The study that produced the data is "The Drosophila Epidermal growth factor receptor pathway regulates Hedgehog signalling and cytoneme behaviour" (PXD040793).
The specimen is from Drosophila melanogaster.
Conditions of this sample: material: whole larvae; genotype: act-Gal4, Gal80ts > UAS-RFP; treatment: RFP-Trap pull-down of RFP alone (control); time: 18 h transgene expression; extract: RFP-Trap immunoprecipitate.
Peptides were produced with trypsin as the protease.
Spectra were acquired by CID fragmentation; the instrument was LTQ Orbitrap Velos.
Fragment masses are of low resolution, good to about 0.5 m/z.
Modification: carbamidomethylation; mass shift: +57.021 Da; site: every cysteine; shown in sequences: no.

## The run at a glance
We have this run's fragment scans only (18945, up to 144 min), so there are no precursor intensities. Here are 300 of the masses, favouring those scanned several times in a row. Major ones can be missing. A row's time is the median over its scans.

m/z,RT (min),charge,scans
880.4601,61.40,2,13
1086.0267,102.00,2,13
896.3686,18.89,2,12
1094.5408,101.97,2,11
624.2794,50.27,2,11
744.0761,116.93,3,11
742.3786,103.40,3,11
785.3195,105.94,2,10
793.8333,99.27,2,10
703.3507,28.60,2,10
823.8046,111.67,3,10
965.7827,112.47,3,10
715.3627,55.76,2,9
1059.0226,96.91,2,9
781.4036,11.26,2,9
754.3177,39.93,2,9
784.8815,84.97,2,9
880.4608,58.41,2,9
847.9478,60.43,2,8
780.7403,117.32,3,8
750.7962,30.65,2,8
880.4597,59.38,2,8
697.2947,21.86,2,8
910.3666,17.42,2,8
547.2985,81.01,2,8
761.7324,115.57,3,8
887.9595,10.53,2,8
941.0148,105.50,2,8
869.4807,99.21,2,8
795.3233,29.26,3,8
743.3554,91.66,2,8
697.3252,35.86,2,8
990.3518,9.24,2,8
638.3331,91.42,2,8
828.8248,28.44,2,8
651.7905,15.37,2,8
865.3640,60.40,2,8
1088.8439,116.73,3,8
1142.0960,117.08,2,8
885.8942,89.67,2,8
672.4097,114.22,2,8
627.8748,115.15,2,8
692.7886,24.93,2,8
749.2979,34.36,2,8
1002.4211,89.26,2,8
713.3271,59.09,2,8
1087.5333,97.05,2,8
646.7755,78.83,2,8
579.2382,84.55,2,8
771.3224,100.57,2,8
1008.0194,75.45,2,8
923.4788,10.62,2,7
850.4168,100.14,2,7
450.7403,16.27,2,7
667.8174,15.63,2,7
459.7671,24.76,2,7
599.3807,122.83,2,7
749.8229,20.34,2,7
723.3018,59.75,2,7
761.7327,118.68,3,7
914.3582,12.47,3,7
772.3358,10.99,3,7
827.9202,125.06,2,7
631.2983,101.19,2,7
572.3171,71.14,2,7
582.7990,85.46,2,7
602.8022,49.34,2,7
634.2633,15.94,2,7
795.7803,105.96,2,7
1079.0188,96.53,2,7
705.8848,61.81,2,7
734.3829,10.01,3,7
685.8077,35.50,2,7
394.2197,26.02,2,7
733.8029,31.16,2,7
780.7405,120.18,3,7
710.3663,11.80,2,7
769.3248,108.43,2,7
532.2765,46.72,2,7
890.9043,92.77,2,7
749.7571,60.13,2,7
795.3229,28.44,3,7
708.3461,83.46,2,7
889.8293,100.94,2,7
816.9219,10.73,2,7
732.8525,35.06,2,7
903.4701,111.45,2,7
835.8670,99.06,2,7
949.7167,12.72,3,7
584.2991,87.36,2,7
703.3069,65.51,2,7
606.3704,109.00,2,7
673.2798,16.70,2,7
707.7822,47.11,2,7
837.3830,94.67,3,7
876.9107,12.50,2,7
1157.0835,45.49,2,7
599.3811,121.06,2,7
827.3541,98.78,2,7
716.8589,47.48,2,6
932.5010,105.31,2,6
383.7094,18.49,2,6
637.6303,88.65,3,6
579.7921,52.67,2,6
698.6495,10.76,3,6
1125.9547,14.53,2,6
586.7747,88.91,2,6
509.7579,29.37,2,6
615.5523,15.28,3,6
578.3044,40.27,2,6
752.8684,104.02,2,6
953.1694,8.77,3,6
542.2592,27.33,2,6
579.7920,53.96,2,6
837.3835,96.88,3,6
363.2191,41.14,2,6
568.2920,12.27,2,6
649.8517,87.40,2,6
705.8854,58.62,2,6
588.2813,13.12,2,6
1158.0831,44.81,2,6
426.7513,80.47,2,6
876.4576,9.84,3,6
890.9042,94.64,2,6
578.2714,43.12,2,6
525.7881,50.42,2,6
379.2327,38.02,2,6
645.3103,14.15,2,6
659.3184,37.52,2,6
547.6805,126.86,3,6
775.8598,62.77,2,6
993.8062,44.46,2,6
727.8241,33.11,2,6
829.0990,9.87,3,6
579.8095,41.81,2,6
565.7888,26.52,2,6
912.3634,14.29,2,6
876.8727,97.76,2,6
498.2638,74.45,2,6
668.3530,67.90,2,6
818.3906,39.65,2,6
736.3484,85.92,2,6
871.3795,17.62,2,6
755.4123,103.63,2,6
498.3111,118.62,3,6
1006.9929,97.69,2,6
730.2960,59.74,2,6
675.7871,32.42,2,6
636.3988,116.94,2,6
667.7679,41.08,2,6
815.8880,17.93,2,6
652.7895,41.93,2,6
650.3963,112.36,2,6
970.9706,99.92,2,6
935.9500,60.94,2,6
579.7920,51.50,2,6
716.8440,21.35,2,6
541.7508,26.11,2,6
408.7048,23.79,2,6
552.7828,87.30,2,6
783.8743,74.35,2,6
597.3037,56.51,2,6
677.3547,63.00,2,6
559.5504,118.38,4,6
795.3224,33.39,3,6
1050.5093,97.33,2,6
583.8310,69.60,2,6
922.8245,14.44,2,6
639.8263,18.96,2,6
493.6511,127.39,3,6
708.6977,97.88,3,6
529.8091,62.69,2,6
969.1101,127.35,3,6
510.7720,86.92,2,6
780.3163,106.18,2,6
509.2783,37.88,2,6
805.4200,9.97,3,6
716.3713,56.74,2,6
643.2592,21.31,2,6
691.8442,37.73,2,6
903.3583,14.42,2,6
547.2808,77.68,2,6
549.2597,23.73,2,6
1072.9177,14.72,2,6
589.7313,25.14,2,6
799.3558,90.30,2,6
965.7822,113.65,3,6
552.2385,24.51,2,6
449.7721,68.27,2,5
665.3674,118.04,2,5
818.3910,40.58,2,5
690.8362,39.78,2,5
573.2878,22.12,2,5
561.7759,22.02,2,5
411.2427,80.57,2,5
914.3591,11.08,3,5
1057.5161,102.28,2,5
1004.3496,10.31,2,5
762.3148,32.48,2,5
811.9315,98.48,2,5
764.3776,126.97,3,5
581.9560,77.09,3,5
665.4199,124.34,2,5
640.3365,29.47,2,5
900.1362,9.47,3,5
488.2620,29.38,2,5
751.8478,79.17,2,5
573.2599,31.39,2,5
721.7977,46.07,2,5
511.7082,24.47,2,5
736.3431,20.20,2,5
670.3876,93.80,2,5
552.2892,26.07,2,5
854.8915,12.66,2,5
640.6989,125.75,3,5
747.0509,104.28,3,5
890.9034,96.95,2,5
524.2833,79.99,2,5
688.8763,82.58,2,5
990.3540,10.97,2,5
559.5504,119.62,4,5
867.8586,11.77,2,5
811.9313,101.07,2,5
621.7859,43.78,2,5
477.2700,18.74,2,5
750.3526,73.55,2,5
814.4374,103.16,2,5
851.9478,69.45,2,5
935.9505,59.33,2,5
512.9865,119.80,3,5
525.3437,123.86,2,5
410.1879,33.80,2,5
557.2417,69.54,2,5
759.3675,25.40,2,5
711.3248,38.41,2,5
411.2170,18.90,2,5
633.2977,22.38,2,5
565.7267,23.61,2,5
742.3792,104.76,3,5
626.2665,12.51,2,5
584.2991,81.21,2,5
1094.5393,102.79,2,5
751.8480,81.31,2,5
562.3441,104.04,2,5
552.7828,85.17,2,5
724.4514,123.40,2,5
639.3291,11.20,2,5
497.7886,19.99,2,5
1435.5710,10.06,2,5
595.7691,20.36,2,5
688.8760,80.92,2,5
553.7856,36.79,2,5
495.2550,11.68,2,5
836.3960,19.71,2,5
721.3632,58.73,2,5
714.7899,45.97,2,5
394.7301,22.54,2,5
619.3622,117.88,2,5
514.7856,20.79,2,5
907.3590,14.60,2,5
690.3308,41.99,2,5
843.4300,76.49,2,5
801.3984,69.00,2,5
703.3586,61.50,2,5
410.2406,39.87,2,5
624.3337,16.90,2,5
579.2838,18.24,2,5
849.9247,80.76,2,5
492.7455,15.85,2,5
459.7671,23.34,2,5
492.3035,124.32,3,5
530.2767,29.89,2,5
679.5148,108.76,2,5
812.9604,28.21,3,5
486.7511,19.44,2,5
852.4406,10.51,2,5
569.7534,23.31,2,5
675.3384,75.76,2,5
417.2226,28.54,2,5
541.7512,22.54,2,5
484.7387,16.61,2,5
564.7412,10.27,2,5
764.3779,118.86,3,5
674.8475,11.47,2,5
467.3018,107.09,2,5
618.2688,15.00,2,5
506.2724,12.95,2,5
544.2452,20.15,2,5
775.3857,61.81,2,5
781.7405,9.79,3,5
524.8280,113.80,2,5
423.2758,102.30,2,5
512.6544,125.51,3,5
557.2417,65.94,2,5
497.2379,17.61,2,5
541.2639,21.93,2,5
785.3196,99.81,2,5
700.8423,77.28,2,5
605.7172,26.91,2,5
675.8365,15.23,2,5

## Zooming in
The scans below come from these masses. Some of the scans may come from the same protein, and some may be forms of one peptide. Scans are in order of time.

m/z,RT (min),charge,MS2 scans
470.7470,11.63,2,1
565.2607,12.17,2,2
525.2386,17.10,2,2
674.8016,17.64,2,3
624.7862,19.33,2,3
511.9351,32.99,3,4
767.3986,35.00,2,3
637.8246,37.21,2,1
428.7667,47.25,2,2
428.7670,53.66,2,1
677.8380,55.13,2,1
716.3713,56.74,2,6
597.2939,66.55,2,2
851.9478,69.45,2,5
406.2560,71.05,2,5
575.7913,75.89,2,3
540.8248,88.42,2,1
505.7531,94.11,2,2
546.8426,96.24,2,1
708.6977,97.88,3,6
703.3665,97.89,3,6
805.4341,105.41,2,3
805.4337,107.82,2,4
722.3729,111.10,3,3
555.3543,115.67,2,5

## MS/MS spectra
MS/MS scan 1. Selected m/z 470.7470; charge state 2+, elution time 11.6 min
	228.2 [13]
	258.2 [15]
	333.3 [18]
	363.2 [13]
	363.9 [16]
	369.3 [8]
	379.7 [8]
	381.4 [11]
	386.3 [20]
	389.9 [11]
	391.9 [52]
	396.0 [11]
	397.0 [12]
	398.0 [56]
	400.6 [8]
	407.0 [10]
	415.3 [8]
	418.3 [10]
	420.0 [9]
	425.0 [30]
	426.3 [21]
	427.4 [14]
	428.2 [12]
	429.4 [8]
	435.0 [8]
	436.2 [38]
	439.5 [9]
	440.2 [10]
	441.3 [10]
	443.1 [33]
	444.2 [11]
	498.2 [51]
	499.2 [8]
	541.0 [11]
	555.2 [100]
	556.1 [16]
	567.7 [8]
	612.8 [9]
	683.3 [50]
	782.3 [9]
Shortlist:
1) EQAGGHLTK (strong, 95%)
Source protein: non-specific serine/threonine protein kinase (CG5790, Q9VJ90)
Identified fragments:
	228.2 [13] (n/a)
	258.2 [15] (b2)
	333.3 [18] (n/a)
	363.2 [13] (n/a)
	363.9 [16] (n/a)
	369.3 [8] (n/a)
	379.7 [8] (n/a)
	381.4 [11] (n/a)
	386.3 [20] (n/a)
	389.9 [11] (n/a)
	391.9 [52] (n/a)
	396.0 [11] (n/a)
	397.0 [12] (n/a)
	398.0 [56] (b8++)
	400.6 [8] (n/a)
	407.0 [10] (n/a)
	415.3 [8] (a5)
	418.3 [10] (n/a)
	420.0 [9] (n/a)
	425.0 [30] (b5-H2O)
	426.3 [21] (n/a)
	427.4 [14] (n/a)
	428.2 [12] (n/a)
	429.4 [8] (n/a)
	435.0 [8] (n/a)
	436.2 [38] (n/a)
	439.5 [9] (n/a)
	440.2 [10] (n/a)
	441.3 [10] (n/a)
	443.1 [33] (b5)
	444.2 [11] (b5 iso1)
	498.2 [51] (y4)
	499.2 [8] (y4 iso1)
	541.0 [11] (n/a)
	555.2 [100] (y5)
	556.1 [16] (y5 iso1)
	567.7 [8] (n/a)
	612.8 [9] (n/a)
	683.3 [50] (y7)
	782.3 [9] (n/a)

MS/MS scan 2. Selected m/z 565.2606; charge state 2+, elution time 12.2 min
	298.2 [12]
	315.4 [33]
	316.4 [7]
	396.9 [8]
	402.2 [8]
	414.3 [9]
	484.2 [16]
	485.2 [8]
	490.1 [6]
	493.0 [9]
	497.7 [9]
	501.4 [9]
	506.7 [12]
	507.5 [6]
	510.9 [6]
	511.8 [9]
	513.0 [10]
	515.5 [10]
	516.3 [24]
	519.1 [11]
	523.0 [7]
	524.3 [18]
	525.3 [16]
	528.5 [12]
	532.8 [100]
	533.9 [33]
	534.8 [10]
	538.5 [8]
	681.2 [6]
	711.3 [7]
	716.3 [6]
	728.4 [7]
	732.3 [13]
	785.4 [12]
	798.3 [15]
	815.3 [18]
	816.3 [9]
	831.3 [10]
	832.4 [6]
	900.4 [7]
Shortlist:
1) DNDGGDAAVPAK (very strong, 99%)
Source protein: Ribosomal L1 domain-containing protein CG13096 (CG13096, Q9VLK2)
Identified fragments:
	298.2 [12] (y3-NH3)
	315.4 [33] (y3)
	316.4 [7] (n/a)
	396.9 [8] (n/a)
	402.2 [8] (b4)
	414.3 [9] (y4)
	484.2 [16] (n/a)
	485.2 [8] (n/a)
	490.1 [6] (n/a)
	493.0 [9] (n/a)
	497.7 [9] (n/a)
	501.4 [9] (n/a)
	506.7 [12] (n/a)
	507.5 [6] (n/a)
	510.9 [6] (n/a)
	511.8 [9] (n/a)
	513.0 [10] (n/a)
	515.5 [10] (n/a)
	516.3 [24] (n/a)
	519.1 [11] (n/a)
	523.0 [7] (n/a)
	524.3 [18] (n/a)
	525.3 [16] (n/a)
	528.5 [12] (n/a)
	532.8 [100] (n/a)
	533.9 [33] (n/a)
	534.8 [10] (n/a)
	538.5 [8] (n/a)
	681.2 [6] (n/a)
	711.3 [7] (y8-NH3)
	716.3 [6] (b8)
	728.4 [7] (y8)
	732.3 [13] (n/a)
	785.4 [12] (y9)
	798.3 [15] (b9-NH3)
	815.3 [18] (b9)
	816.3 [9] (b9 iso1)
	831.3 [10] (n/a)
	832.4 [6] (n/a)
	900.4 [7] (y10)

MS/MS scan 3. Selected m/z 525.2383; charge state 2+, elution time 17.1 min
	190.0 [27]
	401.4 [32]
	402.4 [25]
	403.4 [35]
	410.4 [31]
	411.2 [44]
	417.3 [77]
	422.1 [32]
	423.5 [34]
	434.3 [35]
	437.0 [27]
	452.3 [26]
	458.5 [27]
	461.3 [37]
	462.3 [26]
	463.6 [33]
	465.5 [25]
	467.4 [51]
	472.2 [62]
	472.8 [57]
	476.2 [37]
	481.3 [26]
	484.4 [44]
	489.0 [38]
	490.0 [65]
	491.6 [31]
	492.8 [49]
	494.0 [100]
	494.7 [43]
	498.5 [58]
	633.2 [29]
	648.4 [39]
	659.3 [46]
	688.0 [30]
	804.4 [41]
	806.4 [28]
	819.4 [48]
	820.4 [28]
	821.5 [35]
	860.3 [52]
Shortlist:
1) [+42.0106]-M[+15.9949]NSEINQR (strong, 90%)
Source protein: ATP-dependent 6-phosphofructokinase (Pfk, P52034)
Identified fragments:
	190.0 [27] (b1)
	401.4 [32] (n/a)
	402.4 [25] (n/a)
	403.4 [35] (n/a)
	410.4 [31] (n/a)
	411.2 [44] (n/a)
	417.3 [77] (y3)
	422.1 [32] (n/a)
	423.5 [34] (n/a)
	434.3 [35] (n/a)
	437.0 [27] (n/a)
	452.3 [26] (n/a)
	458.5 [27] (n/a)
	461.3 [37] (n/a)
	462.3 [26] (n/a)
	463.6 [33] (n/a)
	465.5 [25] (n/a)
	467.4 [51] (n/a)
	472.2 [62] (n/a)
	472.8 [57] (n/a)
	476.2 [37] (n/a)
	481.3 [26] (n/a)
	484.4 [44] (n/a)
	489.0 [38] (n/a)
	490.0 [65] (n/a)
	491.6 [31] (n/a)
	492.8 [49] (n/a)
	494.0 [100] (n/a)
	494.7 [43] (n/a)
	498.5 [58] (n/a)
	633.2 [29] (b5)
	648.4 [39] (n/a)
	659.3 [46] (y5)
	688.0 [30] (n/a)
	804.4 [41] (n/a)
	806.4 [28] (n/a)
	819.4 [48] (n/a)
	820.4 [28] (n/a)
	821.5 [35] (n/a)
	860.3 [52] (y7)

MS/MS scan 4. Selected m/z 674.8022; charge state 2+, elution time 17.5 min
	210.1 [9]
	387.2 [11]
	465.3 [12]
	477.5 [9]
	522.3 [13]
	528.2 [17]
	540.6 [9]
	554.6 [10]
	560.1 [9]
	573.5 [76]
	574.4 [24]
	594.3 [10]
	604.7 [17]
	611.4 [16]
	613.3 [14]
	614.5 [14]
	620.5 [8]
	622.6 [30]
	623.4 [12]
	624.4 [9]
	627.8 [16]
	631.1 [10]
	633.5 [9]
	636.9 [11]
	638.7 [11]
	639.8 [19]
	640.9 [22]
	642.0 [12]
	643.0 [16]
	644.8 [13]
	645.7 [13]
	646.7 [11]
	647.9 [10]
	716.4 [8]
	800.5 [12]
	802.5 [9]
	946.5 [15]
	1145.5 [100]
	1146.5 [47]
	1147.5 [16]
Shortlist:
1) WTGGM[+15.9949]GDQGPAAGK (weak, 60%)
2) another sequence or form (weak, 40%)
Source protein: HDC15614 (HDC15614, Q6IJ92), if the peptide is right
Identified fragments:
	210.1 [9] (n/a)
	387.2 [11] (n/a)
	465.3 [12] (n/a)
	477.5 [9] (n/a)
	522.3 [13] (n/a)
	528.2 [17] (n/a)
	540.6 [9] (n/a)
	554.6 [10] (n/a)
	560.1 [9] (n/a)
	573.5 [76] (n/a)
	574.4 [24] (n/a)
	594.3 [10] (n/a)
	604.7 [17] (n/a)
	611.4 [16] (y7-NH3)
	613.3 [14] (n/a)
	614.5 [14] (n/a)
	620.5 [8] (n/a)
	622.6 [30] (n/a)
	623.4 [12] (n/a)
	624.4 [9] (n/a)
	627.8 [16] (n/a)
	631.1 [10] (n/a)
	633.5 [9] (n/a)
	636.9 [11] (n/a)
	638.7 [11] (n/a)
	639.8 [19] (n/a)
	640.9 [22] (n/a)
	642.0 [12] (n/a)
	643.0 [16] (n/a)
	644.8 [13] (n/a)
	645.7 [13] (n/a)
	646.7 [11] (n/a)
	647.9 [10] (n/a)
	716.4 [8] (n/a)
	800.5 [12] (y9)
	802.5 [9] (n/a)
	946.5 [15] (n/a)
	1145.5 [100] (b12)
	1146.5 [47] (b12 iso1)
	1147.5 [16] (n/a)

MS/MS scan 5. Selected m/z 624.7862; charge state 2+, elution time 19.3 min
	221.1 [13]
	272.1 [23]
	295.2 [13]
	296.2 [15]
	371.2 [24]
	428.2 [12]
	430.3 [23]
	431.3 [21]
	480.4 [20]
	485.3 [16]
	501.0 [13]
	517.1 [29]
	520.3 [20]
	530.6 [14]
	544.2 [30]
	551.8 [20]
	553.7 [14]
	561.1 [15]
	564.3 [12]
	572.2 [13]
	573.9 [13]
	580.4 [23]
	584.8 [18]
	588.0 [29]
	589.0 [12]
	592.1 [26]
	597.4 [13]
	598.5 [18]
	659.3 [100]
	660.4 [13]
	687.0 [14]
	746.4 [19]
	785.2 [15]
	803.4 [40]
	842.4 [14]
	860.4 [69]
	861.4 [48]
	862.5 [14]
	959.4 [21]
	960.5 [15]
Shortlist:
1) ECVGGSDLQQR (very strong, 99%)
Source protein: Exocyst complex component 8 (exo84-RA, H1UUJ5)
Identified fragments:
	221.1 [13] (n/a)
	272.1 [23] (b2-H2O)
	295.2 [13] (n/a)
	296.2 [15] (n/a)
	371.2 [24] (b3-H2O)
	428.2 [12] (b4-H2O)
	430.3 [23] (n/a)
	431.3 [21] (n/a)
	480.4 [20] (y9++)
	485.3 [16] (b5-H2O)
	501.0 [13] (n/a)
	517.1 [29] (n/a)
	520.3 [20] (n/a)
	530.6 [14] (n/a)
	544.2 [30] (y4)
	551.8 [20] (n/a)
	553.7 [14] (n/a)
	561.1 [15] (n/a)
	564.3 [12] (n/a)
	572.2 [13] (b6-H2O)
	573.9 [13] (n/a)
	580.4 [23] (n/a)
	584.8 [18] (n/a)
	588.0 [29] (n/a)
	589.0 [12] (n/a)
	592.1 [26] (n/a)
	597.4 [13] (n/a)
	598.5 [18] (n/a)
	659.3 [100] (y5)
	660.4 [13] (y5 iso1)
	687.0 [14] (n/a)
	746.4 [19] (y6)
	785.2 [15] (n/a)
	803.4 [40] (y7)
	842.4 [14] (y8-H2O)
	860.4 [69] (y8)
	861.4 [48] (y8 iso1)
	862.5 [14] (n/a)
	959.4 [21] (y9)
	960.5 [15] (y9 iso1)

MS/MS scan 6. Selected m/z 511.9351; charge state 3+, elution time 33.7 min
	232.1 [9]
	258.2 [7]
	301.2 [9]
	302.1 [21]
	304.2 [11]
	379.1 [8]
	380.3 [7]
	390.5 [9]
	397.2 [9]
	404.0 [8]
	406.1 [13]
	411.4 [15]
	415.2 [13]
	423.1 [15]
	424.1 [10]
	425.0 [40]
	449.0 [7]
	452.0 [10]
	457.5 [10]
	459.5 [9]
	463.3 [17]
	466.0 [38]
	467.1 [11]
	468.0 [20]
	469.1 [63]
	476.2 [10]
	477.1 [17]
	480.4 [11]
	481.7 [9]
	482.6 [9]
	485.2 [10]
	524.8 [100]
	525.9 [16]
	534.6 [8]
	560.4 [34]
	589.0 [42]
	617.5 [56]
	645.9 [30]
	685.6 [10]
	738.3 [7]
Shortlist:
1) [+42.0106]-SNGGGAGGLGAARPPPR (very strong, 99%)
Source protein: LD32469p (SC35, Q9V3T8)
Identified fragments:
	232.1 [9] (n/a)
	258.2 [7] (n/a)
	301.2 [9] (b3)
	302.1 [21] (n/a)
	304.2 [11] (n/a)
	379.1 [8] (n/a)
	380.3 [7] (n/a)
	390.5 [9] (n/a)
	397.2 [9] (b5-H2O)
	404.0 [8] (n/a)
	406.1 [13] (n/a)
	411.4 [15] (y8++)
	415.2 [13] (b5)
	423.1 [15] (n/a)
	424.1 [10] (n/a)
	425.0 [40] (n/a)
	449.0 [7] (n/a)
	452.0 [10] (n/a)
	457.5 [10] (n/a)
	459.5 [9] (n/a)
	463.3 [17] (n/a)
	466.0 [38] (y4)
	467.1 [11] (y4 iso1)
	468.0 [20] (y9++)
	469.1 [63] (y16+++ or b6-NH3)
	476.2 [10] (n/a)
	477.1 [17] (n/a)
	480.4 [11] (n/a)
	481.7 [9] (n/a)
	482.6 [9] (n/a)
	485.2 [10] (n/a)
	524.8 [100] (y11++)
	525.9 [16] (n/a)
	534.6 [8] (b13++)
	560.4 [34] (y12++)
	589.0 [42] (y13++)
	617.5 [56] (y14++)
	645.9 [30] (y15++)
	685.6 [10] (n/a)
	738.3 [7] (n/a)

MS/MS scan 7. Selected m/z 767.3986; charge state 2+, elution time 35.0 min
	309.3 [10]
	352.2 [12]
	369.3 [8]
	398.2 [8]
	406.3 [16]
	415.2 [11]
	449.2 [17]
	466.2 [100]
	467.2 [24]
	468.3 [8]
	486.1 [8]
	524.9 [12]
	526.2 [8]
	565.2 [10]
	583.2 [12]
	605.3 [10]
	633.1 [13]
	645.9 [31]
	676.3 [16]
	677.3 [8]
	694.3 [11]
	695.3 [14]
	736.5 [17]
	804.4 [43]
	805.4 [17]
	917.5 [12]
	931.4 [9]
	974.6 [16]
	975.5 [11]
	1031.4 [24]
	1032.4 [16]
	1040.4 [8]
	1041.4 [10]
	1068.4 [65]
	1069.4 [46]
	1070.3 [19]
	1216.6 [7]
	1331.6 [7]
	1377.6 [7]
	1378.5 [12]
The same neutral mass as scan 6, in a different charge state. The peaks in common include that scan's b5, y4, y11++ and y15++.
Shortlist:
1) [+42.0106]-SNGGGAGGLGAARPPPR (strong, 90%)
Source protein: LD32469p (SC35, Q9V3T8)
Identified fragments:
	309.3 [10] (n/a)
	352.2 [12] (y3-NH3)
	369.3 [8] (y3)
	398.2 [8] (b5-NH3)
	406.3 [16] (n/a)
	415.2 [11] (b5)
	449.2 [17] (y4-NH3)
	466.2 [100] (y4)
	467.2 [24] (y4 iso1)
	468.3 [8] (n/a)
	486.1 [8] (b6)
	524.9 [12] (y11++)
	526.2 [8] (b7-NH3)
	565.2 [10] (n/a)
	583.2 [12] (b8-NH3 or b14++)
	605.3 [10] (y5-NH3)
	633.1 [13] (n/a)
	645.9 [31] (y15++)
	676.3 [16] (y6-NH3)
	677.3 [8] (y6-NH3 iso1)
	694.3 [11] (n/a)
	695.3 [14] (b9-H2O)
	736.5 [17] (n/a)
	804.4 [43] (y8-NH3)
	805.4 [17] (y8-NH3 iso1)
	917.5 [12] (y9-NH3)
	931.4 [9] (n/a)
	974.6 [16] (y10-NH3)
	975.5 [11] (y10-NH3 iso1)
	1031.4 [24] (y11-NH3)
	1032.4 [16] (y11-NH3 iso1)
	1040.4 [8] (a13)
	1041.4 [10] (n/a)
	1068.4 [65] (b13)
	1069.4 [46] (b13 iso1)
	1070.3 [19] (n/a)
	1216.6 [7] (y14-NH3)
	1331.6 [7] (a16)
	1377.6 [7] (n/a)
	1378.5 [12] (n/a)

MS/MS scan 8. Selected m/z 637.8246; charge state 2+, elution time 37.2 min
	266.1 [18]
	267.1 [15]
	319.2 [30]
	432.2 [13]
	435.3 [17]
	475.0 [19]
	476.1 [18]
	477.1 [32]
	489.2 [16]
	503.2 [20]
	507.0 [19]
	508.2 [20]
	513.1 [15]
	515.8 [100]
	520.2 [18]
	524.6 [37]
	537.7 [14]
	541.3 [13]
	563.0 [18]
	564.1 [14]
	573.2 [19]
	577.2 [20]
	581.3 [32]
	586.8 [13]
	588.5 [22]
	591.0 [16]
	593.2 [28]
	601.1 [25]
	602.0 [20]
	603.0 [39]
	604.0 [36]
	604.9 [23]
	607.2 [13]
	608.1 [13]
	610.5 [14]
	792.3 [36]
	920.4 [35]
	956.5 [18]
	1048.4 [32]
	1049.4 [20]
Shortlist:
1) LLQQCEAIGDK (very strong, 99%)
Source protein: Transcriptional regulator ATRX homolog (XNP, Q9GQN5)
Identified fragments:
	266.1 [18] (n/a)
	267.1 [15] (n/a)
	319.2 [30] (y3)
	432.2 [13] (y4)
	435.3 [17] (n/a)
	475.0 [19] (n/a)
	476.1 [18] (n/a)
	477.1 [32] (n/a)
	489.2 [16] (n/a)
	503.2 [20] (y5)
	507.0 [19] (n/a)
	508.2 [20] (n/a)
	513.1 [15] (n/a)
	515.8 [100] (y9-H2O++)
	520.2 [18] (n/a)
	524.6 [37] (y9++)
	537.7 [14] (n/a)
	541.3 [13] (n/a)
	563.0 [18] (n/a)
	564.1 [14] (n/a)
	573.2 [19] (n/a)
	577.2 [20] (n/a)
	581.3 [32] (y10++)
	586.8 [13] (n/a)
	588.5 [22] (n/a)
	591.0 [16] (n/a)
	593.2 [28] (n/a)
	601.1 [25] (n/a)
	602.0 [20] (n/a)
	603.0 [39] (n/a)
	604.0 [36] (n/a)
	604.9 [23] (n/a)
	607.2 [13] (n/a)
	608.1 [13] (n/a)
	610.5 [14] (n/a)
	792.3 [36] (y7)
	920.4 [35] (y8)
	956.5 [18] (b8)
	1048.4 [32] (y9)
	1049.4 [20] (y9 iso1)

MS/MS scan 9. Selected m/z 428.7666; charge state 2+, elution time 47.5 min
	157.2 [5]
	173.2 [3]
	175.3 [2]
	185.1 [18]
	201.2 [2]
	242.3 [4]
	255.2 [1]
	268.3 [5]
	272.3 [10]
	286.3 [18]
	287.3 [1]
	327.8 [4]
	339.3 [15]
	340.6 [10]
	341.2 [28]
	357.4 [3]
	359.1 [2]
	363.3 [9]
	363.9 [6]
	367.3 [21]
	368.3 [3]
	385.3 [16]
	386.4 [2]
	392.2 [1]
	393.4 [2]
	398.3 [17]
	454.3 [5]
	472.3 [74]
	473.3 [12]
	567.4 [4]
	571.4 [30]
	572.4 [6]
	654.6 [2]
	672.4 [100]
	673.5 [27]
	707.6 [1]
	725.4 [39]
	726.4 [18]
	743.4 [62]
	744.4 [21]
Shortlist:
1) IALSSPLR (weak, 45%)
2) ILASSPLR (very weak, 15%)
3) AEAIALIR (very weak, 10%)
4) another sequence or form (very weak, 30%)
Identified fragments, assuming the first:
	157.2 [5] (n/a)
	173.2 [3] (n/a)
	175.3 [2] (n/a)
	185.1 [18] (b2)
	201.2 [2] (n/a)
	242.3 [4] (n/a)
	255.2 [1] (n/a)
	268.3 [5] (n/a)
	272.3 [10] (n/a)
	286.3 [18] (n/a)
	287.3 [1] (n/a)
	327.8 [4] (y6-H2O++)
	339.3 [15] (n/a)
	340.6 [10] (n/a)
	341.2 [28] (n/a)
	357.4 [3] (n/a)
	359.1 [2] (n/a)
	363.3 [9] (y7-H2O++)
	363.9 [6] (n/a)
	367.3 [21] (b4-H2O or y3-H2O)
	368.3 [3] (n/a)
	385.3 [16] (y3 or b4)
	386.4 [2] (n/a)
	392.2 [1] (n/a)
	393.4 [2] (n/a)
	398.3 [17] (n/a)
	454.3 [5] (n/a)
	472.3 [74] (y4)
	473.3 [12] (y4 iso1)
	567.4 [4] (n/a)
	571.4 [30] (n/a)
	572.4 [6] (n/a)
	654.6 [2] (n/a)
	672.4 [100] (y6)
	673.5 [27] (y6 iso1)
	707.6 [1] (n/a)
	725.4 [39] (y7-H2O)
	726.4 [18] (n/a)
	743.4 [62] (y7)
	744.4 [21] (y7 iso1)

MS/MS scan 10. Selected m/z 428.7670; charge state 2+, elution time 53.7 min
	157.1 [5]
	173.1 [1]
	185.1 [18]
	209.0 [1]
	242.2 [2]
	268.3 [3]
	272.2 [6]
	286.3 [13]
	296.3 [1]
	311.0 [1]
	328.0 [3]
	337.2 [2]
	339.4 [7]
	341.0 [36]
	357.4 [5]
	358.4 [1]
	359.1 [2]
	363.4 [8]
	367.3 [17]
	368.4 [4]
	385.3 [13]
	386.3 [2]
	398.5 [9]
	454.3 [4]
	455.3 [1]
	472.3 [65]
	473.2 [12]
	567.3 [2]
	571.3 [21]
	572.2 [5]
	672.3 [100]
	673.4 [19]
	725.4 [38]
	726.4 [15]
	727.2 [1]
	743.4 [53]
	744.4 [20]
Shortlist:
1) IALSSPLR (weak, 45%)
2) ILASSPLR (very weak, 30%)
3) another sequence or form (very weak, 25%)
Two adjacent residues could be the other way round.
Identified fragments, assuming the first:
	157.1 [5] (n/a)
	173.1 [1] (n/a)
	185.1 [18] (b2)
	209.0 [1] (n/a)
	242.2 [2] (n/a)
	268.3 [3] (n/a)
	272.2 [6] (n/a)
	286.3 [13] (n/a)
	296.3 [1] (n/a)
	311.0 [1] (n/a)
	328.0 [3] (n/a)
	337.2 [2] (n/a)
	339.4 [7] (n/a)
	341.0 [36] (n/a)
	357.4 [5] (n/a)
	358.4 [1] (n/a)
	359.1 [2] (n/a)
	363.4 [8] (y7-H2O++)
	367.3 [17] (b4-H2O or y3-H2O)
	368.4 [4] (n/a)
	385.3 [13] (y3)
	386.3 [2] (y3 iso1)
	398.5 [9] (n/a)
	454.3 [4] (n/a)
	455.3 [1] (n/a)
	472.3 [65] (y4)
	473.2 [12] (y4 iso1)
	567.3 [2] (n/a)
	571.3 [21] (n/a)
	572.2 [5] (n/a)
	672.3 [100] (y6)
	673.4 [19] (y6 iso1)
	725.4 [38] (n/a)
	726.4 [15] (n/a)
	727.2 [1] (n/a)
	743.4 [53] (y7)
	744.4 [20] (y7 iso1)

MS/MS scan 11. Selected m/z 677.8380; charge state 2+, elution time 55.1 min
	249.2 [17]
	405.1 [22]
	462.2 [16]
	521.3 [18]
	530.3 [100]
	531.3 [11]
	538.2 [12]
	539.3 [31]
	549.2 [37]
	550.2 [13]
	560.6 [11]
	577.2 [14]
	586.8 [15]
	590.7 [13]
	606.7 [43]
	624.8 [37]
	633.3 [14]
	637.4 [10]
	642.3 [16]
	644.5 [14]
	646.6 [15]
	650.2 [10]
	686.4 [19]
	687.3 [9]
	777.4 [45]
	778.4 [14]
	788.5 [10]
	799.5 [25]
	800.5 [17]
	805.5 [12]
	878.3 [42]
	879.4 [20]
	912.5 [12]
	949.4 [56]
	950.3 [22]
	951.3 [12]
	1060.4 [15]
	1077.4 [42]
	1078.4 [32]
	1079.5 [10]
Shortlist:
1) DFAAATKITCEK (strong, 90%)
2) YIQATDLSEASR at M+1 (very weak, 5%)
Another sequence also explains some of the peaks.
Source protein: Protein tiptop (tio, Q9U3V5)
Identified fragments, assuming the first:
	249.2 [17] (n/a)
	405.1 [22] (b4)
	462.2 [16] (n/a)
	521.3 [18] (n/a)
	530.3 [100] (n/a)
	531.3 [11] (n/a)
	538.2 [12] (n/a)
	539.3 [31] (n/a)
	549.2 [37] (n/a)
	550.2 [13] (n/a)
	560.6 [11] (n/a)
	577.2 [14] (b6)
	586.8 [15] (n/a)
	590.7 [13] (n/a)
	606.7 [43] (n/a)
	624.8 [37] (n/a)
	633.3 [14] (y5-NH3)
	637.4 [10] (n/a)
	642.3 [16] (n/a)
	644.5 [14] (n/a)
	646.6 [15] (n/a)
	650.2 [10] (y5)
	686.4 [19] (n/a)
	687.3 [9] (n/a)
	777.4 [45] (n/a)
	778.4 [14] (n/a)
	788.5 [10] (n/a)
	799.5 [25] (n/a)
	800.5 [17] (n/a)
	805.5 [12] (n/a)
	878.3 [42] (n/a)
	879.4 [20] (n/a)
	912.5 [12] (n/a)
	949.4 [56] (n/a)
	950.3 [22] (n/a)
	951.3 [12] (n/a)
	1060.4 [15] (n/a)
	1077.4 [42] (n/a)
	1078.4 [32] (n/a)
	1079.5 [10] (n/a)

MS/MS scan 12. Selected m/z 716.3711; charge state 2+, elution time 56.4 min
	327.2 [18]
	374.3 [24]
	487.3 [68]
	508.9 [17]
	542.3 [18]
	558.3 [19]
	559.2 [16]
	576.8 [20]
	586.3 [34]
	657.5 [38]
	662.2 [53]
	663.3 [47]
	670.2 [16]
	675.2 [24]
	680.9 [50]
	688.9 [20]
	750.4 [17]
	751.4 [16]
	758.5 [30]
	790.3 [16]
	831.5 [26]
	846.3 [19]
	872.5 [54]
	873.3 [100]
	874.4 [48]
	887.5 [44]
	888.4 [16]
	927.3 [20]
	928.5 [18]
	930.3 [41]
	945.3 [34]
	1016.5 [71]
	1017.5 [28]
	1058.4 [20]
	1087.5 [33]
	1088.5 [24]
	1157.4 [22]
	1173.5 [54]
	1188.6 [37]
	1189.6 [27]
Shortlist:
1) DQTAEETAVLVQK (very strong, 99%)
Source protein: Sorbitol dehydrogenase (Sord1, Q960H1)
Identified fragments:
	327.2 [18] (n/a)
	374.3 [24] (y3)
	487.3 [68] (y4)
	508.9 [17] (y9++)
	542.3 [18] (n/a)
	558.3 [19] (n/a)
	559.2 [16] (n/a)
	576.8 [20] (n/a)
	586.3 [34] (y5)
	657.5 [38] (y6)
	662.2 [53] (n/a)
	663.3 [47] (n/a)
	670.2 [16] (n/a)
	675.2 [24] (n/a)
	680.9 [50] (n/a)
	688.9 [20] (n/a)
	750.4 [17] (n/a)
	751.4 [16] (n/a)
	758.5 [30] (y7)
	790.3 [16] (n/a)
	831.5 [26] (n/a)
	846.3 [19] (b8)
	872.5 [54] (n/a)
	873.3 [100] (n/a)
	874.4 [48] (n/a)
	887.5 [44] (y8)
	888.4 [16] (y8 iso1)
	927.3 [20] (b9-H2O)
	928.5 [18] (n/a)
	930.3 [41] (n/a)
	945.3 [34] (b9)
	1016.5 [71] (y9)
	1017.5 [28] (y9 iso1)
	1058.4 [20] (b10)
	1087.5 [33] (y10)
	1088.5 [24] (y10 iso1)
	1157.4 [22] (b11)
	1173.5 [54] (n/a)
	1188.6 [37] (y11)
	1189.6 [27] (y11 iso1)

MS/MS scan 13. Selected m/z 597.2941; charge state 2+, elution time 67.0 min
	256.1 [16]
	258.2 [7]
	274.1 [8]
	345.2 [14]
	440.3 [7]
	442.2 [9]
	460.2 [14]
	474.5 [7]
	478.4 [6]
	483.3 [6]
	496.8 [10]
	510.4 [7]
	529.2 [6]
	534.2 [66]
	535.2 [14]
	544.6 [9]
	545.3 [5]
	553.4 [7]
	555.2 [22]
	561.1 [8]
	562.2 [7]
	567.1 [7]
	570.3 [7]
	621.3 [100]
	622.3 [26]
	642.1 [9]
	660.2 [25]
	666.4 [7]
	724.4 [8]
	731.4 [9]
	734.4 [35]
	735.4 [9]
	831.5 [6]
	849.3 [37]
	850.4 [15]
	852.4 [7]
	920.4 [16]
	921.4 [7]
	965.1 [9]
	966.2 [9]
Shortlist:
1) DSAADLSPYVR (very strong, 99%)
Source protein: AP-3 complex subunit beta (rb-RA, A0A0C5K8A6)
Identified fragments:
	256.1 [16] (b3-H2O or y2-H2O)
	258.2 [7] (n/a)
	274.1 [8] (y2 or b3)
	345.2 [14] (b4)
	440.3 [7] (n/a)
	442.2 [9] (b5-H2O)
	460.2 [14] (b5)
	474.5 [7] (n/a)
	478.4 [6] (n/a)
	483.3 [6] (n/a)
	496.8 [10] (y9++)
	510.4 [7] (n/a)
	529.2 [6] (n/a)
	534.2 [66] (y4)
	535.2 [14] (y4 iso1)
	544.6 [9] (n/a)
	545.3 [5] (a6)
	553.4 [7] (n/a)
	555.2 [22] (b6-H2O)
	561.1 [8] (n/a)
	562.2 [7] (n/a)
	567.1 [7] (n/a)
	570.3 [7] (n/a)
	621.3 [100] (y5)
	622.3 [26] (y5 iso1)
	642.1 [9] (b7-H2O)
	660.2 [25] (b7)
	666.4 [7] (n/a)
	724.4 [8] (n/a)
	731.4 [9] (n/a)
	734.4 [35] (y6)
	735.4 [9] (y6 iso1)
	831.5 [6] (y7-H2O)
	849.3 [37] (y7)
	850.4 [15] (y7 iso1)
	852.4 [7] (n/a)
	920.4 [16] (y8 or b9)
	921.4 [7] (n/a)
	965.1 [9] (n/a)
	966.2 [9] (n/a)

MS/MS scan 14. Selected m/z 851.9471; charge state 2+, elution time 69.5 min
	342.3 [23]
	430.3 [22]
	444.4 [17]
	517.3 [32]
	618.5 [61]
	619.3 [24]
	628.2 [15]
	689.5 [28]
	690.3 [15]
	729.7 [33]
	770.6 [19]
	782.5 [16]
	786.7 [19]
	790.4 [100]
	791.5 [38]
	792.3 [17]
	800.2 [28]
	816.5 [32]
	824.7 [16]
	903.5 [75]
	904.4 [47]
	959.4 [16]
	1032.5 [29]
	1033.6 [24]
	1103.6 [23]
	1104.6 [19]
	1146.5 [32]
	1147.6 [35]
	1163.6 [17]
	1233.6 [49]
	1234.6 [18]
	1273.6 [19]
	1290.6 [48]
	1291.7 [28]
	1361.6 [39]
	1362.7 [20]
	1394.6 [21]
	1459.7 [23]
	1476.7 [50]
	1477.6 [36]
Shortlist:
1) LIDAGSNELTATSSPVK (strong, 95%)
Source protein: a variant or close relative of AP-3 complex subunit beta (rb-RA, A0A0C5K8A6)
Identified fragments:
	342.3 [23] (b3)
	430.3 [22] (y4)
	444.4 [17] (n/a)
	517.3 [32] (y5)
	618.5 [61] (y6)
	619.3 [24] (y6 iso1)
	628.2 [15] (n/a)
	689.5 [28] (y7)
	690.3 [15] (n/a)
	729.7 [33] (n/a)
	770.6 [19] (n/a)
	782.5 [16] (b8-H2O)
	786.7 [19] (n/a)
	790.4 [100] (y8)
	791.5 [38] (y8 iso1)
	792.3 [17] (n/a)
	800.2 [28] (b8)
	816.5 [32] (n/a)
	824.7 [16] (n/a)
	903.5 [75] (y9)
	904.4 [47] (y9 iso1)
	959.4 [16] (n/a)
	1032.5 [29] (y10)
	1033.6 [24] (y10 iso1)
	1103.6 [23] (n/a)
	1104.6 [19] (n/a)
	1146.5 [32] (y11)
	1147.6 [35] (n/a)
	1163.6 [17] (n/a)
	1233.6 [49] (y12)
	1234.6 [18] (y12 iso1)
	1273.6 [19] (b13)
	1290.6 [48] (y13)
	1291.7 [28] (y13 iso1)
	1361.6 [39] (y14)
	1362.7 [20] (y14 iso1)
	1394.6 [21] (n/a)
	1459.7 [23] (y15-NH3)
	1476.7 [50] (y15)
	1477.6 [36] (y15 iso1)

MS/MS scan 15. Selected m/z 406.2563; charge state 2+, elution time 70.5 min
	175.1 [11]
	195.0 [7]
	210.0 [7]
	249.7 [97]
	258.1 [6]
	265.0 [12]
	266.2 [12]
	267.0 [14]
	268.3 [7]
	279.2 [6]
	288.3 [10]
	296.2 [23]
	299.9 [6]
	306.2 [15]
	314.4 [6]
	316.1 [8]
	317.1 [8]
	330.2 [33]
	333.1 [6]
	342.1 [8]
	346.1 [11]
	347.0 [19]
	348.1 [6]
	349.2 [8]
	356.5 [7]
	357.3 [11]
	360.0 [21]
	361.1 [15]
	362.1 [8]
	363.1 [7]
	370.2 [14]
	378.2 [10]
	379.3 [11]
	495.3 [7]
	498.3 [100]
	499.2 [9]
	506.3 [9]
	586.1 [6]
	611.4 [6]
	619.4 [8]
Shortlist: none found

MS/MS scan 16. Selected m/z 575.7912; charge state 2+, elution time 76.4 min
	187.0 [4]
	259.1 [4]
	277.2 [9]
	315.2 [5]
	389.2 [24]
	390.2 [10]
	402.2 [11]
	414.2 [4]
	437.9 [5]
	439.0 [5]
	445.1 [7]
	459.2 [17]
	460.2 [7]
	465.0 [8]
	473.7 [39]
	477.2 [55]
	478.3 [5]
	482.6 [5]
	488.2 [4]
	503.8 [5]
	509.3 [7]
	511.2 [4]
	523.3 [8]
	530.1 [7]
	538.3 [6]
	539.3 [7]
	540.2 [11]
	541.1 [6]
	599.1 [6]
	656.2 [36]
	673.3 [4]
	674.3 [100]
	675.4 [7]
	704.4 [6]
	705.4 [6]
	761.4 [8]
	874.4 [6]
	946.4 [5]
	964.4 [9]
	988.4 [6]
Shortlist: no peptide assigned

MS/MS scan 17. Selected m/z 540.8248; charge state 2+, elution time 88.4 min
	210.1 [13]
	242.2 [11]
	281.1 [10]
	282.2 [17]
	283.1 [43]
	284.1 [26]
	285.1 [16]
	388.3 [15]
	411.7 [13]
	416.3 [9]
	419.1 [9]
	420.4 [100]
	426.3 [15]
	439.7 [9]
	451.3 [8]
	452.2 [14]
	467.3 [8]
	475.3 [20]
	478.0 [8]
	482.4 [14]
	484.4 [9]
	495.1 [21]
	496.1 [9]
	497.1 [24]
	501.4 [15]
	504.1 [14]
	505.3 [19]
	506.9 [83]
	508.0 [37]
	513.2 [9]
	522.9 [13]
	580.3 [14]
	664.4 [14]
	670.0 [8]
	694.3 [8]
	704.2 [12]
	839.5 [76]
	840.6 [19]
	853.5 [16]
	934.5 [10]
Shortlist:
1) [+42.0106]-AQPQLLQIK (very strong, 99%)
Source protein: PDZ and LIM domain protein Zasp (Zasp52, A1ZA47)
Identified fragments:
	210.1 [13] (n/a)
	242.2 [11] (b2 or y2-H2O)
	281.1 [10] (n/a)
	282.2 [17] (n/a)
	283.1 [43] (n/a)
	284.1 [26] (n/a)
	285.1 [16] (n/a)
	388.3 [15] (y3)
	411.7 [13] (n/a)
	416.3 [9] (n/a)
	419.1 [9] (n/a)
	420.4 [100] (y7++)
	426.3 [15] (n/a)
	439.7 [9] (n/a)
	451.3 [8] (n/a)
	452.2 [14] (n/a)
	467.3 [8] (b4)
	475.3 [20] (n/a)
	478.0 [8] (n/a)
	482.4 [14] (n/a)
	484.4 [9] (y8++ or y4-NH3)
	495.1 [21] (n/a)
	496.1 [9] (n/a)
	497.1 [24] (n/a)
	501.4 [15] (y4)
	504.1 [14] (n/a)
	505.3 [19] (n/a)
	506.9 [83] (n/a)
	508.0 [37] (n/a)
	513.2 [9] (n/a)
	522.9 [13] (n/a)
	580.3 [14] (b5)
	664.4 [14] (n/a)
	670.0 [8] (n/a)
	694.3 [8] (n/a)
	704.2 [12] (n/a)
	839.5 [76] (y7)
	840.6 [19] (y7 iso1)
	853.5 [16] (n/a)
	934.5 [10] (b8)

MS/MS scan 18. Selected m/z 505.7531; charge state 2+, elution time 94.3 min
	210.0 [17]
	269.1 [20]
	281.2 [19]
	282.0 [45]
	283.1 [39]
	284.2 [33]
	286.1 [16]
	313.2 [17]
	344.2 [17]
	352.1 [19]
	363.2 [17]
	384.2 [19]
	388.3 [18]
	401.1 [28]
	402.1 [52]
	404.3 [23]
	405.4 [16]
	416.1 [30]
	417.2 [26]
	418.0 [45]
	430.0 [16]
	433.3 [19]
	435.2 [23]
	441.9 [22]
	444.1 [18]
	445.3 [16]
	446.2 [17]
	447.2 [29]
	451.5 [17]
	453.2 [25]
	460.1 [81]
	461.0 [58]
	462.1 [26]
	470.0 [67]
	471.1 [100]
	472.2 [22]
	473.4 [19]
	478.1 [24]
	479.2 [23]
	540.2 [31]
Shortlist:
1) NALQLSFAM[+15.9949] (moderate, 80%)
2) another sequence or form (very weak, 20%)
Source protein: AP-3 complex subunit beta (rb-RA, A0A0C5K8A6), if the peptide is right
Identified fragments:
	210.0 [17] (n/a)
	269.1 [20] (n/a)
	281.2 [19] (b3-H2O)
	282.0 [45] (n/a)
	283.1 [39] (n/a)
	284.2 [33] (n/a)
	286.1 [16] (n/a)
	313.2 [17] (n/a)
	344.2 [17] (n/a)
	352.1 [19] (n/a)
	363.2 [17] (n/a)
	384.2 [19] (y3)
	388.3 [18] (n/a)
	401.1 [28] (n/a)
	402.1 [52] (n/a)
	404.3 [23] (n/a)
	405.4 [16] (n/a)
	416.1 [30] (n/a)
	417.2 [26] (n/a)
	418.0 [45] (n/a)
	430.0 [16] (n/a)
	433.3 [19] (n/a)
	435.2 [23] (n/a)
	441.9 [22] (n/a)
	444.1 [18] (n/a)
	445.3 [16] (n/a)
	446.2 [17] (n/a)
	447.2 [29] (n/a)
	451.5 [17] (n/a)
	453.2 [25] (n/a)
	460.1 [81] (n/a)
	461.0 [58] (n/a)
	462.1 [26] (n/a)
	470.0 [67] (n/a)
	471.1 [100] (y4)
	472.2 [22] (y4 iso1)
	473.4 [19] (n/a)
	478.1 [24] (n/a)
	479.2 [23] (n/a)
	540.2 [31] (b5)

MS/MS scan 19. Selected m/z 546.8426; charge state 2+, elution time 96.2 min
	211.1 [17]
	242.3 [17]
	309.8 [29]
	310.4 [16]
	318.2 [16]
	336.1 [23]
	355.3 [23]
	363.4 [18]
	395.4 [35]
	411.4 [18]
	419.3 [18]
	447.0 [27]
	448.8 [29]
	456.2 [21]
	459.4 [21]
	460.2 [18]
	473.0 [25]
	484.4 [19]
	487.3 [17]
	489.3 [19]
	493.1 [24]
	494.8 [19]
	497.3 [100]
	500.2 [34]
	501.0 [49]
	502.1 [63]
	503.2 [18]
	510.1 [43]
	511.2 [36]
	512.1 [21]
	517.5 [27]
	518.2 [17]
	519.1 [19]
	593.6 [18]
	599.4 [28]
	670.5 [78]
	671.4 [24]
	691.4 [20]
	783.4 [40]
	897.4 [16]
Shortlist:
1) VPLIAPDVLR (very strong, 99%)
Source protein: AP-3 complex subunit beta (rb-RA, A0A0C5K8A6)
Identified fragments:
	211.1 [17] (n/a)
	242.3 [17] (n/a)
	309.8 [29] (n/a)
	310.4 [16] (b3)
	318.2 [16] (n/a)
	336.1 [23] (n/a)
	355.3 [23] (n/a)
	363.4 [18] (n/a)
	395.4 [35] (n/a)
	411.4 [18] (n/a)
	419.3 [18] (n/a)
	447.0 [27] (n/a)
	448.8 [29] (y8++)
	456.2 [21] (n/a)
	459.4 [21] (n/a)
	460.2 [18] (n/a)
	473.0 [25] (n/a)
	484.4 [19] (n/a)
	487.3 [17] (n/a)
	489.3 [19] (n/a)
	493.1 [24] (n/a)
	494.8 [19] (n/a)
	497.3 [100] (y9++)
	500.2 [34] (n/a)
	501.0 [49] (n/a)
	502.1 [63] (y4)
	503.2 [18] (y4 iso1)
	510.1 [43] (n/a)
	511.2 [36] (n/a)
	512.1 [21] (n/a)
	517.5 [27] (n/a)
	518.2 [17] (n/a)
	519.1 [19] (n/a)
	593.6 [18] (n/a)
	599.4 [28] (y5)
	670.5 [78] (y6)
	671.4 [24] (y6 iso1)
	691.4 [20] (n/a)
	783.4 [40] (y7)
	897.4 [16] (n/a)

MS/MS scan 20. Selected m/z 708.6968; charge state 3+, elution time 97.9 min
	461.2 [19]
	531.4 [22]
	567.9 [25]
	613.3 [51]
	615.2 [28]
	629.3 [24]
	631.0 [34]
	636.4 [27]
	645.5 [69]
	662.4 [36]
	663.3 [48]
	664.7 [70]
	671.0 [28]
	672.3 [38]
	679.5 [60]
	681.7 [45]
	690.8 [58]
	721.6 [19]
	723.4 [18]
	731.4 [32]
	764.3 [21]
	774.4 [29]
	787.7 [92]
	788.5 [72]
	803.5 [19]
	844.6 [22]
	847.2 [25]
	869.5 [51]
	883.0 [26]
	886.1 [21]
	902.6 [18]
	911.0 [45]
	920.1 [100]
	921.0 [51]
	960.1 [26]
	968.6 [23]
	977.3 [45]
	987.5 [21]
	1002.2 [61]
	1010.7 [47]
Shortlist: unknown

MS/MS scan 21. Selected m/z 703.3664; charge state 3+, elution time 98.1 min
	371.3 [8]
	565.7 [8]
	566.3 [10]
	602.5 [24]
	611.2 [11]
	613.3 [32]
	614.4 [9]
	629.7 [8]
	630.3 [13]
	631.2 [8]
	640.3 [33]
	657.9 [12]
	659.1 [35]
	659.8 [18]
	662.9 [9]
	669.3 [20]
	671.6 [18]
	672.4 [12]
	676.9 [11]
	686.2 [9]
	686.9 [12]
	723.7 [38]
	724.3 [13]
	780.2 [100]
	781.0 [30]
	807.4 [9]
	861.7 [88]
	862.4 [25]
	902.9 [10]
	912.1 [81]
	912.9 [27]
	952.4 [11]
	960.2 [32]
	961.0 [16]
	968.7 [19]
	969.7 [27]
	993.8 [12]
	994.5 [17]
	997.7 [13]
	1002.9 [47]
Shortlist: unknown

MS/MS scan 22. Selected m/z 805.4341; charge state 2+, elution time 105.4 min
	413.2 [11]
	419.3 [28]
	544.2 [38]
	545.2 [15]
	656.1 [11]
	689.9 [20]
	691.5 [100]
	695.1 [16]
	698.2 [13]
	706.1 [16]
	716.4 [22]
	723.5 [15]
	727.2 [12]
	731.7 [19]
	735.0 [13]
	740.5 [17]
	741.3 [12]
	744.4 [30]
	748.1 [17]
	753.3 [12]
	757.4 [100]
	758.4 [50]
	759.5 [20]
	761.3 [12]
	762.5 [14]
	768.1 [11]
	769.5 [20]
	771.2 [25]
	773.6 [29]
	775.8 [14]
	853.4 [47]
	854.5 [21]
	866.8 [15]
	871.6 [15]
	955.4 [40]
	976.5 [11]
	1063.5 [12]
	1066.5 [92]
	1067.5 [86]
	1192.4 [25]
Shortlist:
1) DLPAFPVIPPDSSVR (strong, 90%)
Source protein: a variant or close relative of AP-3 complex subunit beta (rb-RA, A0A0C5K8A6)
Identified fragments:
	413.2 [11] (n/a)
	419.3 [28] (n/a)
	544.2 [38] (b5)
	545.2 [15] (n/a)
	656.1 [11] (n/a)
	689.9 [20] (n/a)
	691.5 [100] (y13++)
	695.1 [16] (n/a)
	698.2 [13] (n/a)
	706.1 [16] (n/a)
	716.4 [22] (n/a)
	723.5 [15] (n/a)
	727.2 [12] (n/a)
	731.7 [19] (n/a)
	735.0 [13] (n/a)
	740.5 [17] (b7)
	741.3 [12] (n/a)
	744.4 [30] (n/a)
	748.1 [17] (y14++)
	753.3 [12] (n/a)
	757.4 [100] (y7)
	758.4 [50] (y7 iso1)
	759.5 [20] (n/a)
	761.3 [12] (n/a)
	762.5 [14] (n/a)
	768.1 [11] (n/a)
	769.5 [20] (n/a)
	771.2 [25] (n/a)
	773.6 [29] (n/a)
	775.8 [14] (n/a)
	853.4 [47] (b8)
	854.5 [21] (b8 iso1)
	866.8 [15] (n/a)
	871.6 [15] (n/a)
	955.4 [40] (n/a)
	976.5 [11] (n/a)
	1063.5 [12] (n/a)
	1066.5 [92] (y10)
	1067.5 [86] (n/a)
	1192.4 [25] (n/a)

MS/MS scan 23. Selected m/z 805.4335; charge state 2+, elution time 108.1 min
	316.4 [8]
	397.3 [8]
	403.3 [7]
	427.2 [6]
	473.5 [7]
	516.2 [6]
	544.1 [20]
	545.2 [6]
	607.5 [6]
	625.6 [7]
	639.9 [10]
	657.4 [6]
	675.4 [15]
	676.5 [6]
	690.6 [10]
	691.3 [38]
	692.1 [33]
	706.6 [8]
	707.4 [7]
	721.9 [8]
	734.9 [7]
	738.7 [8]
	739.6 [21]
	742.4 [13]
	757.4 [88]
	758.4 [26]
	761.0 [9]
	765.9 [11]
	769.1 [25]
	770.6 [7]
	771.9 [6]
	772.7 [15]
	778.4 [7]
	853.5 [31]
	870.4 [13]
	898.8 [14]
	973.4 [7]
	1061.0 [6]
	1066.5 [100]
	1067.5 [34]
Same precursor as scan 22, but 3 min later. Recurring here: that scan's b5, b8, y7, y10 and y13++.
Shortlist:
1) DLPAFPVIPPDSSVR (strong, 90%)
Source protein: a variant or close relative of AP-3 complex subunit beta (rb-RA, A0A0C5K8A6)
Identified fragments:
	316.4 [8] (n/a)
	397.3 [8] (b4)
	403.3 [7] (n/a)
	427.2 [6] (n/a)
	473.5 [7] (n/a)
	516.2 [6] (a5)
	544.1 [20] (b5)
	545.2 [6] (n/a)
	607.5 [6] (y11++)
	625.6 [7] (n/a)
	639.9 [10] (n/a)
	657.4 [6] (n/a)
	675.4 [15] (n/a)
	676.5 [6] (n/a)
	690.6 [10] (n/a)
	691.3 [38] (y13++)
	692.1 [33] (n/a)
	706.6 [8] (n/a)
	707.4 [7] (n/a)
	721.9 [8] (n/a)
	734.9 [7] (n/a)
	738.7 [8] (n/a)
	739.6 [21] (n/a)
	742.4 [13] (n/a)
	757.4 [88] (y7)
	758.4 [26] (y7 iso1)
	761.0 [9] (n/a)
	765.9 [11] (n/a)
	769.1 [25] (n/a)
	770.6 [7] (n/a)
	771.9 [6] (n/a)
	772.7 [15] (n/a)
	778.4 [7] (n/a)
	853.5 [31] (b8)
	870.4 [13] (y8)
	898.8 [14] (n/a)
	973.4 [7] (n/a)
	1061.0 [6] (n/a)
	1066.5 [100] (y10)
	1067.5 [34] (y10 iso1)

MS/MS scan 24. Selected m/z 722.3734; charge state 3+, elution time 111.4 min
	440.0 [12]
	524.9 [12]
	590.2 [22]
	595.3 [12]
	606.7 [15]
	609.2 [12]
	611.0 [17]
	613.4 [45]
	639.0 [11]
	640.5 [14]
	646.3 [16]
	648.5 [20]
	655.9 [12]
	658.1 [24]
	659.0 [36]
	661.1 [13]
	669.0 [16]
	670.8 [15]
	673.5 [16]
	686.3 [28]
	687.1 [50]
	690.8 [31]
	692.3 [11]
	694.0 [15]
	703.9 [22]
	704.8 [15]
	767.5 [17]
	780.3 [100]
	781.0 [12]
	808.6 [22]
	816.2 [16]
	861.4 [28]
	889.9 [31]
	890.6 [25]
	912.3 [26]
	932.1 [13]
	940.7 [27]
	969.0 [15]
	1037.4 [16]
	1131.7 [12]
Shortlist: no reliable match

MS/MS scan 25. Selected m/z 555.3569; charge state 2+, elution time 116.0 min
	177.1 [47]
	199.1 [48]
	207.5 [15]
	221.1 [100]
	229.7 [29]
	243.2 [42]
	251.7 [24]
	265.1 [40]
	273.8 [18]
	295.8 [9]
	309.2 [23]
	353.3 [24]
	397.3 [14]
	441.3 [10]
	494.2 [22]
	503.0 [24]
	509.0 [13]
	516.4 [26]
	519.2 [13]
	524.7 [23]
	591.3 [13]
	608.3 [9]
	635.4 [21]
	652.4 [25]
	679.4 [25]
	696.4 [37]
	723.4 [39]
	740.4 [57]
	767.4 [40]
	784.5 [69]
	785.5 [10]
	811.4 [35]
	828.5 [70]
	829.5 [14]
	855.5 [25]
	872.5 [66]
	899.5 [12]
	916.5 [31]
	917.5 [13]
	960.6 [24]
Shortlist: not identified

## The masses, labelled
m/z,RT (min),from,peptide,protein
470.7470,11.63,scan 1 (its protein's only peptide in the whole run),EQAGGHLTK,CG5790 (rests on one peptide)
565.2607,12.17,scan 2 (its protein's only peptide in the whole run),DNDGGDAAVPAK,CG13096 (rests on one peptide)
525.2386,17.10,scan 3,[+42.0106]-M[+15.9949]NSEINQR,Pfk
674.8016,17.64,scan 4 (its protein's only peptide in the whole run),WTGGM[+15.9949]GDQGPAAGK (uncertain),"HDC15614 (Q6IJ92), if the peptide is right (rests on one peptide)"
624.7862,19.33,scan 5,ECVGGSDLQQR,exo84-RA
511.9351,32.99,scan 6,[+42.0106]-SNGGGAGGLGAARPPPR,SC35
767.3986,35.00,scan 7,[+42.0106]-SNGGGAGGLGAARPPPR,SC35
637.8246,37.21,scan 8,LLQQCEAIGDK,XNP
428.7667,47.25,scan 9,IALSSPLR (only a guess),-
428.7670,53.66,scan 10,IALSSPLR (only a guess),-
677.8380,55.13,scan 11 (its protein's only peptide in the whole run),DFAAATKITCEK,tio (rests on one peptide)
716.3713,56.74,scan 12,DQTAEETAVLVQK,Sord1
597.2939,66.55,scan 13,DSAADLSPYVR,rb-RA
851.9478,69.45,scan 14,LIDAGSNELTATSSPVK,a variant or close relative of rb-RA
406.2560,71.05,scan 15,unassigned,-
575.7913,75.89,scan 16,unassigned,-
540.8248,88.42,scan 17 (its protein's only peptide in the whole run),[+42.0106]-AQPQLLQIK,Zasp52 (rests on one peptide)
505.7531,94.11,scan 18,NALQLSFAM[+15.9949] (uncertain),"rb-RA, if the peptide is right"
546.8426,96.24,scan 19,VPLIAPDVLR,rb-RA
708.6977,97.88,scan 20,unassigned,-
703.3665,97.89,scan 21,unassigned,-
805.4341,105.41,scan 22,DLPAFPVIPPDSSVR,a variant or close relative of rb-RA
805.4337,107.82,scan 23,DLPAFPVIPPDSSVR,a variant or close relative of rb-RA
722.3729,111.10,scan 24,unassigned,-
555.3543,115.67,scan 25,"likely an ethoxylated polymer, one of a series 44.026 Da apart in neutral mass",-

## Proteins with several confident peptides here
- Scans 13, 14, 19, 22 and 23: 4 peptides of AP-3 complex subunit beta (rb-RA, A0A0C5K8A6) or of its close relatives. Scan 18 may belong here too.